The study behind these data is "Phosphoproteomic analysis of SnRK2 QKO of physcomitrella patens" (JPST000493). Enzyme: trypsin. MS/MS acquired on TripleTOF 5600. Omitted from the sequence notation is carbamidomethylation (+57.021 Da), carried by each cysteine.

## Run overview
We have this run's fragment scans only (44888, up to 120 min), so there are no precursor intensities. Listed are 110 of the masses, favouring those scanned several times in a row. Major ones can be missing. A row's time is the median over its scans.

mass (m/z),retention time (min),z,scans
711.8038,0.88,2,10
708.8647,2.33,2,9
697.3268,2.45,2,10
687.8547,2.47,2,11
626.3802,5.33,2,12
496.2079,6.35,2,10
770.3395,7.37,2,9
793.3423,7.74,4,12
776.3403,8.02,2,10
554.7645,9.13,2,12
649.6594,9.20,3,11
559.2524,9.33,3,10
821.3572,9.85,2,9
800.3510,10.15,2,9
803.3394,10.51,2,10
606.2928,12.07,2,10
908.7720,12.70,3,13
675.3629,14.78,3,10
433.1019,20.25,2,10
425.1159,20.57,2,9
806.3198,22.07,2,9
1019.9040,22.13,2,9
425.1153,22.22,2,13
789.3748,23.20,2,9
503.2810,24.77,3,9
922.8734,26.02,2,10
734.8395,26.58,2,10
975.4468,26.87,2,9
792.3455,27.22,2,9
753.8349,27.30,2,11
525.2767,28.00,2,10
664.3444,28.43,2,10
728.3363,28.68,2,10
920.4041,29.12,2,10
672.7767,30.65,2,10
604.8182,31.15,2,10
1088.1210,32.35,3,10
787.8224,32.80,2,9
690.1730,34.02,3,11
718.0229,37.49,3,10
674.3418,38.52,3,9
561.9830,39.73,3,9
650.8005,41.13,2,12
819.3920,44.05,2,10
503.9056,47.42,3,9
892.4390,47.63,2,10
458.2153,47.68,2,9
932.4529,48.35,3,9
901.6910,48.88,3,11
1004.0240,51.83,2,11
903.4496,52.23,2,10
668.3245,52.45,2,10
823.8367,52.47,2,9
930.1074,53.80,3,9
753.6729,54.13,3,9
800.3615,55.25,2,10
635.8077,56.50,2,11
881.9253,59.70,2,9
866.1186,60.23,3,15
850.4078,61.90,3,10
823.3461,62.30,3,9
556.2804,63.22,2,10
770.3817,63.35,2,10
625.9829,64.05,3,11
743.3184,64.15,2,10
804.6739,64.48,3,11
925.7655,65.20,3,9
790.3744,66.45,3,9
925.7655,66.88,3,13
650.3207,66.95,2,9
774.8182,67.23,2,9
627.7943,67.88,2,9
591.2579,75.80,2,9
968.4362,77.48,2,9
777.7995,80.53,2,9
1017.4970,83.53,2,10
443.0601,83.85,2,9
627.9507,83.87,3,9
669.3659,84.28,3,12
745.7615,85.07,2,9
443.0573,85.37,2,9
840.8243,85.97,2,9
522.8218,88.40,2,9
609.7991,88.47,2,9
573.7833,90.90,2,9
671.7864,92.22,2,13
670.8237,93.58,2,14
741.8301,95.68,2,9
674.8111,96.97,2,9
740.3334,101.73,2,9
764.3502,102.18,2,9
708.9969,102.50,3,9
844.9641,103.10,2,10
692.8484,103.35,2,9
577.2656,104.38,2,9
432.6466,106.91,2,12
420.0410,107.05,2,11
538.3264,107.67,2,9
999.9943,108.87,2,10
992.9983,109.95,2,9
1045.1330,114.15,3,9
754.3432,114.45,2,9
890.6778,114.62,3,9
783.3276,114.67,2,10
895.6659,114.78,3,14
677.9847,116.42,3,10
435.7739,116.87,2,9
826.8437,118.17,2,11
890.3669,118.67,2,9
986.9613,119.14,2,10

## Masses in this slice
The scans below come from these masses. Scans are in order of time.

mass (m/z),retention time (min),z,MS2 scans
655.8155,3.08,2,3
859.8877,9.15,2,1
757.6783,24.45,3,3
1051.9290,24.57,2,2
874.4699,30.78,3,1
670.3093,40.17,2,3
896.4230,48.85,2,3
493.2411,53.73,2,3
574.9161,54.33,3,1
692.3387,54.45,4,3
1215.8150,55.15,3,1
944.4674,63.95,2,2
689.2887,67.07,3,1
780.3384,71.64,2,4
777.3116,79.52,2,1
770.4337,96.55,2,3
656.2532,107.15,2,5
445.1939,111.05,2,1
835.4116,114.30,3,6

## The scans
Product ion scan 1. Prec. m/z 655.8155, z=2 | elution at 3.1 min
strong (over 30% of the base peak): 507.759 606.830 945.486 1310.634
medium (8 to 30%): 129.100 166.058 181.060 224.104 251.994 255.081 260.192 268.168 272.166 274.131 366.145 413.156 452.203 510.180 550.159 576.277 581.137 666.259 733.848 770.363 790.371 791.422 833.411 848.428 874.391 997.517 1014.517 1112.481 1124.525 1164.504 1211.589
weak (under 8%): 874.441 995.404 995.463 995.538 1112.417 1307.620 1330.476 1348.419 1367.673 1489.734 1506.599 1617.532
Assignment: VVS(+79.97)PGEESSVLK
Conf.: 0.95
Close rivals: none close
Marked peaks: 260.192 [y2], 791.422 [y7], 848.428 [y8], 945.486 [y9], 1112.481 [y10], 366.145 [b3], 1164.504 [b11], 129.100 [y1-18], 1014.517 [y10-98], 507.759 [y10-98^2], 268.168 [b3-98], 606.830 [parent-98^2]

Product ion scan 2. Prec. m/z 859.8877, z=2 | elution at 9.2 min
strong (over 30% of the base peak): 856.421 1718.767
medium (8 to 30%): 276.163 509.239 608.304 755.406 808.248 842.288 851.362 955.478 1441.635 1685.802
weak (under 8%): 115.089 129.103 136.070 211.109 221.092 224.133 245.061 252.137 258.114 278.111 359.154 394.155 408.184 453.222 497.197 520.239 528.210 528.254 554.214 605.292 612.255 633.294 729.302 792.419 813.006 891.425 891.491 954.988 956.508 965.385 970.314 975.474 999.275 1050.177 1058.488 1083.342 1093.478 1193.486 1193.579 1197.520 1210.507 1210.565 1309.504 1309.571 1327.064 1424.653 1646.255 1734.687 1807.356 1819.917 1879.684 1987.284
Assignment: YNDENQVTFVTM(+15.99)NK
Conf.: 0.90
Close rivals: none close
Marked peaks: 408.184 [y3], 509.239 [y4], 608.304 [y5], 856.421 [y7], 955.478 [y8], 1441.635 [y12], 278.111 [b2], 1210.507 [b10], 792.419 [y7-64], 1309.571 [y11-17], 1424.653 [y12-17], 1093.478 [b9-18], 1193.486 [b10-17], 851.362 [parent-17^2]

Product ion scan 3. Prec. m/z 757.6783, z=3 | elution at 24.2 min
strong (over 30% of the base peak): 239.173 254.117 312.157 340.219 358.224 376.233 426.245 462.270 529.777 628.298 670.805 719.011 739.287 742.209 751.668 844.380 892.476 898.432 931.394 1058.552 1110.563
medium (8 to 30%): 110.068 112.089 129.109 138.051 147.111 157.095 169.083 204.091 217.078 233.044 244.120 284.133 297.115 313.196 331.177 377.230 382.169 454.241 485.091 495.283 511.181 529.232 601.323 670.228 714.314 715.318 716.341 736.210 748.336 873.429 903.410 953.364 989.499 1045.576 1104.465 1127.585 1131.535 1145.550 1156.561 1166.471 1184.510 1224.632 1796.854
Assignment: NREEVSESPSS(+79.97)PPIFDSSVK
Conf.: 0.70
Close rivals: NREEVSESPS(+79.97)SPPIFDSSVK 0.10; NREEVSESPSSPPIFDS(+79.97)SVK 0.05; NREEVSESPSSPPIFDSS(+79.97)VK 0.05
Marked peaks, assuming the first: 147.111 [y1], 892.476 [y8], 670.805 [y12^2], 714.314 [y13^2], 529.232 [b4], 628.298 [b5], 715.318 [b6], 844.380 [b7], 931.394 [b8], 1058.552 [y10-98], 529.777 [y10-98^2], 254.117 [b2-17], 1184.510 [b11-98], 903.410 [a8], 751.668 [parent-18^3]

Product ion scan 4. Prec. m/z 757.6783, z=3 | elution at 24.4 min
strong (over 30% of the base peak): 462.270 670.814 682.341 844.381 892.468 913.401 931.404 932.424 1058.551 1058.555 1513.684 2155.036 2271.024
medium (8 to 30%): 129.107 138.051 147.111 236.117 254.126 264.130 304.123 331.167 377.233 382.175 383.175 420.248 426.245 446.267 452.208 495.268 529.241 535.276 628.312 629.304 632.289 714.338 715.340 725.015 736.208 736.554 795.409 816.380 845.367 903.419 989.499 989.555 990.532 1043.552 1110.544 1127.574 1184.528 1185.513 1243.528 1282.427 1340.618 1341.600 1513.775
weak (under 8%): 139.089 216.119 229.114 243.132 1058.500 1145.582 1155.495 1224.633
Assignment: NREEVSESPSS(+79.97)PPIFDSSVK
Conf.: 0.80
Close rivals: NREEVSESPS(+79.97)SPPIFDSSVK 0.15
Marked peaks, assuming the first: 147.111 [y1], 420.248 [y4], 535.276 [y5], 682.341 [y6], 795.409 [y7], 892.468 [y8], 495.268 [y9^2], 1340.618 [y12], 670.814 [y12^2], 714.338 [y13^2], 529.241 [b4], 628.312 [b5], 715.340 [b6], 844.381 [b7], 931.404 [b8], 1058.551 [y10-98], 1145.582 [y11-98], 254.126 [b2-17], 913.401 [b8-18], 1184.528 [b11-98], 903.419 [a8], 725.015 [parent-98^3], 2271.024 [parent]

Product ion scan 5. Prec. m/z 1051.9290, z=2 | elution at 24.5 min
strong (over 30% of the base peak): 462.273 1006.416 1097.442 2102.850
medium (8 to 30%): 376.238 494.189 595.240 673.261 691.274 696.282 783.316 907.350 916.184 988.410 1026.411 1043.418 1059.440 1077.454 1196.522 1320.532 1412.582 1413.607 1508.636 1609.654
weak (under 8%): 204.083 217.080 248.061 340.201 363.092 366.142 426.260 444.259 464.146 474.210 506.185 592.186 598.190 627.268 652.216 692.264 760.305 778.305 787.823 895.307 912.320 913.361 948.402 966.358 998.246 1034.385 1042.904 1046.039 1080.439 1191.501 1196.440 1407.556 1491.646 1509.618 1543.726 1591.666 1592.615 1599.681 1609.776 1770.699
Assignment: GQM(+15.99)GDSVSEVANESTTCSDL
Conf.: 0.99
Close rivals: none close
Marked peaks: 494.189 [y4], 595.240 [y5], 696.282 [y6], 783.316 [y7], 1026.411 [y9], 1097.442 [y10], 1196.522 [y11], 1412.582 [y13], 1770.699 [y17], 691.274 [b7], 778.305 [b8], 907.350 [b9], 1006.416 [b10], 1077.454 [b11], 1191.501 [b12], 1320.532 [b13], 1407.556 [b14], 1508.636 [b15], 1609.654 [b16], 673.261 [b7-18], 760.305 [b8-18], 988.410 [b10-18], 1059.440 [b11-18], 1591.666 [b16-18], 1592.615 [b16-17], 1042.904 [parent-18^2], 1043.418 [parent-17^2], 2102.850 [parent], 217.080 [internal SE], 464.146 [internal TCSD]

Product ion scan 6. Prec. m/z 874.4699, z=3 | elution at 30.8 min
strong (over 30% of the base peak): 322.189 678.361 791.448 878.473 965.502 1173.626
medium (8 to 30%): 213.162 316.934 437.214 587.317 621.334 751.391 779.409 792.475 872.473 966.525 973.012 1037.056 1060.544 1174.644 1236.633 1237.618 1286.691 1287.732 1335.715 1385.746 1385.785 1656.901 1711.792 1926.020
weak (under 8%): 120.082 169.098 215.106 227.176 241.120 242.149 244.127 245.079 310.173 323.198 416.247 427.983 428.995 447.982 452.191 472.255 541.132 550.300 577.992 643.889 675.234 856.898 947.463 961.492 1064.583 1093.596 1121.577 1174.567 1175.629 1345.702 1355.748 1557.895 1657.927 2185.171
Assignment: VLDEANHPALLLVDGVSSIGAIDFR
Conf.: 0.99
Close rivals: none close
Marked peaks: 322.189 [y2], 437.214 [y3], 550.300 [y4], 621.334 [y5], 678.361 [y6], 791.448 [y7], 878.473 [y8], 965.502 [y9], 1064.583 [y10], 1121.577 [y11], 1236.633 [y12], 1335.715 [y13], 213.162 [b2], 947.463 [b9], 1060.544 [b10], 1173.626 [b11], 587.317 [b11^2], 1286.691 [b12], 1385.785 [b13], 779.409 [b15^2], 1656.901 [b16], 872.473 [b17^2], 2185.171 [b22], 1657.927 [y16-17], 310.173 [b3-18], 1926.020 [b19-18], 169.098 [internal PA], 227.176 [internal LL], 242.149 [internal IGA], 245.079 [internal DE], 452.191 [internal EANH], 120.082 [F immonium]

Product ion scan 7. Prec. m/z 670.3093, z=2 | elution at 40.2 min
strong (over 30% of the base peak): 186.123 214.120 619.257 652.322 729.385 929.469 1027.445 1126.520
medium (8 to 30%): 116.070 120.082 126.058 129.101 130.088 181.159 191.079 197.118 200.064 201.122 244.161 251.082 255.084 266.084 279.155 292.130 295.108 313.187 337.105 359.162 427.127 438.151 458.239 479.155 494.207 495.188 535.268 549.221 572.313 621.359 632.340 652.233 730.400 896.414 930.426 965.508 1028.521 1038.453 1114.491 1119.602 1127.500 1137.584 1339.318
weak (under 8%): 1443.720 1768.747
Assignment: NVVMS(+79.97)PPGSFPK
Conf.: 0.90
Close rivals: none close
Marked peaks: 632.340 [y6], 729.385 [y7], 1027.445 [y9], 1126.520 [y10], 214.120 [b2], 313.187 [b3], 130.088 [y1-17], 929.469 [y9-98], 1028.521 [y10-98], 186.123 [a2], 292.130 [internal GSF], 120.082 [F immonium]

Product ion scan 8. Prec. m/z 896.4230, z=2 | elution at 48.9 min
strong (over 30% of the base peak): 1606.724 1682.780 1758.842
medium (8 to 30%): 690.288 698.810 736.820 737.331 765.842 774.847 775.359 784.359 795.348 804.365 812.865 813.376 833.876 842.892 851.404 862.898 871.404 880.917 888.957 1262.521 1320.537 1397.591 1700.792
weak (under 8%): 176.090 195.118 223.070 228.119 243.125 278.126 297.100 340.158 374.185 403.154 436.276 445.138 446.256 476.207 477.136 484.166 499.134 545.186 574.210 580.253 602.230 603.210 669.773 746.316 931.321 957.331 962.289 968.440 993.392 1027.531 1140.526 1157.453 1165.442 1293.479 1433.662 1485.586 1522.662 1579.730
Assignment: unassigned

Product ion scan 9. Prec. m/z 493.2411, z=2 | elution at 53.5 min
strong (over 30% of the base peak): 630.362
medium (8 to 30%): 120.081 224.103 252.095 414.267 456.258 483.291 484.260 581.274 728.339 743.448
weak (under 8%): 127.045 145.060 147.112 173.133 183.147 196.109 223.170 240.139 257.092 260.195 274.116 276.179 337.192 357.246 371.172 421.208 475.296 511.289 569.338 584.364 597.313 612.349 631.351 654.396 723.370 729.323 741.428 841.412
Assignment: GSIFS(+79.97)GPIK
Conf.: 0.99
Close rivals: none close
Marked peaks: 147.112 [y1], 260.195 [y2], 357.246 [y3], 414.267 [y4], 581.274 [y5], 728.339 [y6], 841.412 [y7], 421.208 [y7^2], 145.060 [b2], 483.291 [y5-98], 630.362 [y6-98], 743.448 [y7-98], 240.139 [b3-18], 120.081 [F immonium]

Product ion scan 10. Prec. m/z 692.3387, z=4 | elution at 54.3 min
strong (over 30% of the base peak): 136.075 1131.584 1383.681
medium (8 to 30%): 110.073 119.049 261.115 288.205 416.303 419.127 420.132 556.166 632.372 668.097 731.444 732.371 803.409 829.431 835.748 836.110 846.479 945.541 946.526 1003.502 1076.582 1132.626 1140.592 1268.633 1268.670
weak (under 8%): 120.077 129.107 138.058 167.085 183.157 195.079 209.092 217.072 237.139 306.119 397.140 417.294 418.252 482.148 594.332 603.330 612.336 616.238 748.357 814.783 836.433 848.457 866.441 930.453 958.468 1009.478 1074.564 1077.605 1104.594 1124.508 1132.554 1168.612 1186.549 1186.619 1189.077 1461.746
Assignment: YPSM(+15.99)PRYPLS(+79.97)PLHGEVDVSEIRK
Conf.: 0.70
Close rivals: YPSM(+15.99)PRY(+79.97)PLSPLHGEVDVSEIRK 0.10; YPS(+79.97)M(+15.99)PRYPLSPLHGEVDVSEIRK 0.05
Marked peaks, assuming the first: 416.303 [y3], 632.372 [y5], 731.444 [y6], 846.479 [y7], 945.541 [y8], 1074.564 [y9], 1131.584 [y10], 1268.670 [y11], 748.357 [b6], 829.431 [y7-17], 1461.746 [y13-17], 1383.681 [parent^2], 110.073 [H immonium], 136.075 [Y immonium]

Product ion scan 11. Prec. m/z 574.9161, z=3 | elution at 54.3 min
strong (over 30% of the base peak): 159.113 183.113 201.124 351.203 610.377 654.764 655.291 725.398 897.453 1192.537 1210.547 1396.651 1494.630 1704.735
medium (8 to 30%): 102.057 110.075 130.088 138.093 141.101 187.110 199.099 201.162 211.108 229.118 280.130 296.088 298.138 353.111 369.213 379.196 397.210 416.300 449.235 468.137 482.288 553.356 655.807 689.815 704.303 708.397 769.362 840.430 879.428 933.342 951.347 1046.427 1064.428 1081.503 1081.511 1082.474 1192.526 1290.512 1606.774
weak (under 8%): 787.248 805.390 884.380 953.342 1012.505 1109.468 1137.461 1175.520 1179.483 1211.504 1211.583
Assignment: EVSVES(+79.97)DGDDGHRLK
Conf.: 0.99
Close rivals: none close
Marked peaks: 416.300 [y3], 553.356 [y4], 610.377 [y5], 725.398 [y6], 840.430 [y7], 897.453 [y8], 449.235 [y8^2], 1179.483 [y10], 654.764 [y11^2], 704.303 [y12^2], 1494.630 [y13], 229.118 [b2], 130.088 [y1-17], 879.428 [y8-18], 1081.503 [y10-98], 1210.547 [y11-98], 1290.512 [y11-18], 1396.651 [y13-98], 211.108 [b2-18], 298.138 [b3-18], 397.210 [b4-18], 201.124 [a2]

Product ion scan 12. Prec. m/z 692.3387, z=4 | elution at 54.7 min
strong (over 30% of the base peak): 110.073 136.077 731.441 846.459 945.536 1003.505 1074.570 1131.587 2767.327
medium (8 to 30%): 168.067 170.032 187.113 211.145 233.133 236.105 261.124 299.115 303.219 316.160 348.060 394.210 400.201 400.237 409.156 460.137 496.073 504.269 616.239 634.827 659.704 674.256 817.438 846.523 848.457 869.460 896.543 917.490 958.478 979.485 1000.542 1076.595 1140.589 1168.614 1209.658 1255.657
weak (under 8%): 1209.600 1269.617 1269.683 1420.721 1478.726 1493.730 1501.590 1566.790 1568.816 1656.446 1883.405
Assignment: YPSM(+15.99)PRYPLS(+79.97)PLHGEVDVSEIRK
Conf.: 0.70
Close rivals: YPS(+79.97)M(+15.99)PRYPLSPLHGEVDVSEIRK 0.10; YPSM(+15.99)PRY(+79.97)PLSPLHGEVDVSEIRK 0.05
Marked peaks, assuming the first: 303.219 [y2], 731.441 [y6], 846.459 [y7], 945.536 [y8], 1074.570 [y9], 1131.587 [y10], 634.827 [y11^2], 261.124 [b2], 233.133 [a2], 110.073 [H immonium], 136.077 [Y immonium]

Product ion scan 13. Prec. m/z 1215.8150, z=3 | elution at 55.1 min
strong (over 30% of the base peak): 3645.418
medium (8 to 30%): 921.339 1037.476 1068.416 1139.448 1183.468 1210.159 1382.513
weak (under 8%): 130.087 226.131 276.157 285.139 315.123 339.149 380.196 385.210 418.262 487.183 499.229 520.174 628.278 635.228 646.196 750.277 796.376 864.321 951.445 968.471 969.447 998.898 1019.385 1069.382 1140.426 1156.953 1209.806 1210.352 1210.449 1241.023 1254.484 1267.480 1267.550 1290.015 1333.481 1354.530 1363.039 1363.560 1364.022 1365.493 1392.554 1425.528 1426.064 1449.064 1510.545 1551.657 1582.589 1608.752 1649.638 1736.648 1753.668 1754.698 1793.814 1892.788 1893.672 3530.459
Assignment: FHVDEPATAS(+79.97)PTSNDGWGDAQDQAFGNDDEDEK
Conf.: 0.75
Close rivals: FHVDEPAT(+79.97)ASPTSNDGWGDAQDQAFGNDDEDEK 0.10
Marked peaks, assuming the first: 276.157 [y2], 750.277 [y6], 864.321 [y7], 921.339 [y8], 1068.416 [y9], 1139.448 [y10], 1382.513 [y12], 1753.668 [y16], 998.898 [y18^2], 1156.953 [y21^2], 1425.528 [y26^2], 285.139 [b2], 499.229 [b4], 628.278 [b5], 796.376 [b7], 1649.638 [b15], 1363.039 [b25^2], 130.087 [y1-17], 1365.493 [y12-17], 1736.648 [y16-17], 1037.476 [b10-98], 1551.657 [b15-98], 1354.530 [b25-17^2], 1209.806 [parent-18^3], 1210.159 [parent-17^3], 3645.418 [parent]

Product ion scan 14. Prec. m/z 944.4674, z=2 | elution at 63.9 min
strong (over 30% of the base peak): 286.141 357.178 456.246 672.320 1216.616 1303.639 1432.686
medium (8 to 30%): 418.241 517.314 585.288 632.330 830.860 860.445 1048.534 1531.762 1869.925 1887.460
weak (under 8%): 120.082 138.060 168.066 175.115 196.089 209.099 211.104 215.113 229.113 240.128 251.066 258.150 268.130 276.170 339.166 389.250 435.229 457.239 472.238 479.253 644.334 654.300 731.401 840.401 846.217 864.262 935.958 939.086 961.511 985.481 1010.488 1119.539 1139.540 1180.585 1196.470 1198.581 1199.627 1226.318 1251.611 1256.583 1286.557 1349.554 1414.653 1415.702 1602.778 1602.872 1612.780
Assignment: (+42.01)-ATAAVESPASTEVDQLTR
Conf.: 0.99
Close rivals: none close
Marked peaks: 175.115 [y1], 276.170 [y2], 389.250 [y3], 517.314 [y4], 632.330 [y5], 731.401 [y6], 860.445 [y7], 961.511 [y8], 1048.534 [y9], 1216.616 [y11], 1303.639 [y12], 1432.686 [y13], 1531.762 [y14], 1602.778 [y15], 286.141 [b3], 357.178 [b4], 456.246 [b5], 585.288 [b6], 672.320 [b7], 840.401 [b9], 1256.583 [b13], 1612.780 [b16], 1414.653 [y13-18], 268.130 [b3-18], 339.166 [b4-18], 654.300 [b7-18], 1010.488 [b11-18], 1139.540 [b12-18], 258.150 [a3], 935.958 [parent-17^2]

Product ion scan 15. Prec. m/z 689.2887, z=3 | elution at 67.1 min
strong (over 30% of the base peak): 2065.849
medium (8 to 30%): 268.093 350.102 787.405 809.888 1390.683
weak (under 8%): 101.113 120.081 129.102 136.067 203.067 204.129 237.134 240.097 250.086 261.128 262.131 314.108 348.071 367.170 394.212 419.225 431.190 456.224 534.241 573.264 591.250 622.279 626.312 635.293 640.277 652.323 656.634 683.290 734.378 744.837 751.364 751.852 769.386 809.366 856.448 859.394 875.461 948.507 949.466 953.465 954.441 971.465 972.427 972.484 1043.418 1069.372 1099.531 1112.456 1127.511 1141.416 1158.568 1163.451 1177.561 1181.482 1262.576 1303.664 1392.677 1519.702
Assignment: DSM(+15.99)VESGFKDS(+79.97)PRDSQGK
Conf.: 0.99
Close rivals: none close
Marked peaks: 419.225 [y4], 787.405 [y7], 203.067 [b2], 350.102 [b3], 1112.456 [b10], 129.102 [y1-18], 652.323 [y12-98^2], 1390.683 [y13-98], 1519.702 [y14-98], 809.888 [y15-98^2], 1181.482 [b11-98], 656.634 [parent-98^3], 683.290 [parent-18^3], 2065.849 [parent], 456.224 [internal PRDS], 120.081 [F immonium]

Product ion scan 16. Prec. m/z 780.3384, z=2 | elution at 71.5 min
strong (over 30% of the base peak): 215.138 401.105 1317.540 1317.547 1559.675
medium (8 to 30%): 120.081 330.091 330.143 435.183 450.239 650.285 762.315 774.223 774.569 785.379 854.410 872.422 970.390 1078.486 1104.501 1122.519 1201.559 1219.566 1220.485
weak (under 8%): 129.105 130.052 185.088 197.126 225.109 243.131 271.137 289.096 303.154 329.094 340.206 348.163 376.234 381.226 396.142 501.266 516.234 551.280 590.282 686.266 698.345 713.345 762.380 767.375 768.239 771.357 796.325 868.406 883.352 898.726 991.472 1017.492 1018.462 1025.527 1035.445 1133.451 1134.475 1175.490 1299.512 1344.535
Assignment: EIPSYSSFTSFS(+79.97)K
Conf.: 0.70
Close rivals: EIPSYSSFTS(+79.97)FSK 0.30
Marked peaks, assuming the first: 796.325 [y6], 883.352 [y7], 970.390 [y8], 1133.451 [y9], 1220.485 [y10], 1317.540 [y11], 243.131 [b2], 590.282 [b5], 450.239 [y4-98], 551.280 [y5-98], 698.345 [y6-98], 785.379 [y7-98], 872.422 [y8-98], 1122.519 [y10-98], 1219.566 [y11-98], 1299.512 [y11-18], 215.138 [a2], 435.183 [internal PSYS], 120.081 [F immonium]

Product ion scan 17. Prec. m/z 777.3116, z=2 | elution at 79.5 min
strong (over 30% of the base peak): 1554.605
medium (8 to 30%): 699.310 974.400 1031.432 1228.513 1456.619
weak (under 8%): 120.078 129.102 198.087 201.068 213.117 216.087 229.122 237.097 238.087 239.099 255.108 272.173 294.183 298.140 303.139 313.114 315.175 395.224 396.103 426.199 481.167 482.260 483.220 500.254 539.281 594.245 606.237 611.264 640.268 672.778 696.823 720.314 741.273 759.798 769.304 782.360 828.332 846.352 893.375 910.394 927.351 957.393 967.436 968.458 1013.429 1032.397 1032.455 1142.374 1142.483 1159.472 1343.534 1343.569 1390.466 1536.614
Assignment: unidentified

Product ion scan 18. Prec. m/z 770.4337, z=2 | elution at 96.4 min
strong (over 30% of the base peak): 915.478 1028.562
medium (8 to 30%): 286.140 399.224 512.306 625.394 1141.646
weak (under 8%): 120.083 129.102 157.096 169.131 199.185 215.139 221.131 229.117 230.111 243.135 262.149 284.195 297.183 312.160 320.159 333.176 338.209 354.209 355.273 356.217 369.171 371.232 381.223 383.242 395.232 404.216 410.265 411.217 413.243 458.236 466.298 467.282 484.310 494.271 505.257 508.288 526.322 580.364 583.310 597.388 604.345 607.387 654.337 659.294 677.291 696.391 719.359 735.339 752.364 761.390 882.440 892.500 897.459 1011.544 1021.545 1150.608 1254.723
Assignment: GVELILPVDVTAADK
Conf.: 0.99
Close rivals: none close
Marked peaks: 333.176 [y3], 404.216 [y4], 505.257 [y5], 719.359 [y7], 915.478 [y9], 458.236 [y9^2], 1028.562 [y10], 1141.646 [y11], 1254.723 [y12], 157.096 [b2], 286.140 [b3], 399.224 [b4], 512.306 [b5], 625.394 [b6], 897.459 [y9-18], 1011.544 [y10-17], 607.387 [b6-18], 129.102 [a2], 484.310 [a5], 215.139 [internal EL-28], 229.117 [internal VE], 243.135 [internal EL], 338.209 [internal ELI-18], 356.217 [internal ELI], 583.310 [internal PVDVTA]

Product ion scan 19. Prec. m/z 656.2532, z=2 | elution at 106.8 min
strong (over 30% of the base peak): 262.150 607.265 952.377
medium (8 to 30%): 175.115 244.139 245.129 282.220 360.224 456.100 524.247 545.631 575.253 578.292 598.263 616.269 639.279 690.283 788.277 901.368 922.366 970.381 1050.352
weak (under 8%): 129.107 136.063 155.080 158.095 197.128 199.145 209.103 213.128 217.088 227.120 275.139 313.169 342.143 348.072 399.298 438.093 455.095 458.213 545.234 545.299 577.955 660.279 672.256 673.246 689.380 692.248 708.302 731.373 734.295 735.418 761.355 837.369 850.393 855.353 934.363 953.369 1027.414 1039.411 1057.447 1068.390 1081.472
Assignment: RSS(+79.97)FDDFDSR
Conf.: 0.75
Close rivals: RS(+79.97)SFDDFDSR 0.20
Marked peaks, assuming the first: 262.150 [y2], 524.247 [y4], 639.279 [y5], 901.368 [y7], 244.139 [b2], 673.246 [b5], 788.277 [b6], 1050.352 [b8], 158.095 [y1-17], 245.129 [y2-17], 970.381 [y8-98], 575.253 [b5-98], 690.283 [b6-98], 837.369 [b7-98], 952.377 [b8-98], 1039.411 [b9-98], 607.265 [parent-98^2]

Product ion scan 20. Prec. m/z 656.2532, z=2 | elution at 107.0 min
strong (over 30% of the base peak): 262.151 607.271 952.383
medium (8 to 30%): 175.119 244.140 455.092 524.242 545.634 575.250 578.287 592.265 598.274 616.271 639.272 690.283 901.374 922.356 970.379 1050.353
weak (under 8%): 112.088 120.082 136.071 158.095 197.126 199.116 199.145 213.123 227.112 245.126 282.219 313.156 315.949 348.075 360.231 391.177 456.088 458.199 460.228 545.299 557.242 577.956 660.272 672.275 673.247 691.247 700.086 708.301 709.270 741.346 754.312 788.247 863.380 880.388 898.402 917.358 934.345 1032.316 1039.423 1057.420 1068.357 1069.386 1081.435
Assignment: RSS(+79.97)FDDFDSR
Conf.: 0.95
Close rivals: none close
Marked peaks: 175.119 [y1], 262.151 [y2], 524.242 [y4], 639.272 [y5], 754.312 [y6], 901.374 [y7], 1068.357 [y8], 244.140 [b2], 673.247 [b5], 788.247 [b6], 1050.353 [b8], 158.095 [y1-17], 245.126 [y2-17], 970.379 [y8-98], 1057.420 [y9-98], 227.112 [b2-17], 313.156 [b3-98], 460.228 [b4-98], 575.250 [b5-98], 690.283 [b6-98], 952.383 [b8-98], 1039.423 [b9-98], 607.271 [parent-98^2], 112.088 [R-17 immonium], 120.082 [F immonium]

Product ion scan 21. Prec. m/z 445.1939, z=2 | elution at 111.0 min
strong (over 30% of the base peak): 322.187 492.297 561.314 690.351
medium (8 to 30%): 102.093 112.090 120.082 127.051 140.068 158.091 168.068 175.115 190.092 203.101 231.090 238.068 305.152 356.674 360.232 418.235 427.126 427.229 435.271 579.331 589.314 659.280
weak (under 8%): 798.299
Assignment: TES(+79.97)GIFR
Conf.: 0.85
Close rivals: T(+79.97)ESGIFR 0.10
Marked peaks, assuming the first: 322.187 [y2], 435.271 [y3], 492.297 [y4], 659.280 [y5], 158.091 [y1-17], 561.314 [y5-98], 690.351 [y6-98], 203.101 [a2], 120.082 [F immonium]

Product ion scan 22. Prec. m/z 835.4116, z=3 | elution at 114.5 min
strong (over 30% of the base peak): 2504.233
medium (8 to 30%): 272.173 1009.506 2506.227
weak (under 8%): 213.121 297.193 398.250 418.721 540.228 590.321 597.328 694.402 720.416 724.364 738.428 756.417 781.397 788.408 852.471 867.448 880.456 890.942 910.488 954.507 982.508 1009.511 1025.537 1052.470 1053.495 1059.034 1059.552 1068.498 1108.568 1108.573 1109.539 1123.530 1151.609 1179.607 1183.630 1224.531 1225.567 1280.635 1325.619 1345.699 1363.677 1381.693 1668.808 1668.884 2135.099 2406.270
Assignment: RLAGPNDGVEVATTASEPAKTS(+79.97)PR
Conf.: 0.90
Close rivals: RLAGPNDGVEVATTASEPAKT(+79.97)SPR 0.05
Marked peaks, assuming the first: 272.173 [y2], 540.228 [y4], 1052.470 [y9], 1123.530 [y10], 1325.619 [y12], 890.942 [y17^2], 398.250 [b4], 724.364 [b7], 781.397 [b8], 880.456 [b9], 1009.506 [b10], 1108.573 [b11], 1179.607 [b12], 1280.635 [b13], 1381.693 [b14], 1668.808 [b17], 738.428 [y7-98], 954.507 [y9-98], 1025.537 [y10-98], 1363.677 [b14-18], 2135.099 [b22-98], 852.471 [a9], 1151.609 [a12], 297.193 [internal PAK]

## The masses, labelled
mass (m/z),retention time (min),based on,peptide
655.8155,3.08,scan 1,VVS(+79.97)PGEESSVLK
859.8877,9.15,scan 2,YNDENQVTFVTM(+15.99)NK
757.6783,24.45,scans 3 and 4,NREEVSESPSS(+79.97)PPIFDSSVK (site uncertain)
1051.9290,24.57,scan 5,GQM(+15.99)GDSVSEVANESTTCSDL
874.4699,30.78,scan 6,VLDEANHPALLLVDGVSSIGAIDFR
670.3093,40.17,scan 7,NVVMS(+79.97)PPGSFPK
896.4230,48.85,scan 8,unlabelled
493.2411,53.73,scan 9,GSIFS(+79.97)GPIK
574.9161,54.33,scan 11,EVSVES(+79.97)DGDDGHRLK
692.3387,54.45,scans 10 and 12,YPSM(+15.99)PRYPLS(+79.97)PLHGEVDVSEIRK (site uncertain)
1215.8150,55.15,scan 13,FHVDEPATAS(+79.97)PTSNDGWGDAQDQAFGNDDEDEK (site uncertain)
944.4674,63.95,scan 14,(+42.01)-ATAAVESPASTEVDQLTR
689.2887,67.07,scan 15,DSM(+15.99)VESGFKDS(+79.97)PRDSQGK
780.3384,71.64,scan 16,EIPSYSSFTSFS(+79.97)K (site uncertain)
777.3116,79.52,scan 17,unlabelled
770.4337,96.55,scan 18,GVELILPVDVTAADK
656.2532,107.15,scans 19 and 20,RSS(+79.97)FDDFDSR
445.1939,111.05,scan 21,TES(+79.97)GIFR (site uncertain)
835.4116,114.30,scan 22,RLAGPNDGVEVATTASEPAKTS(+79.97)PR (site uncertain)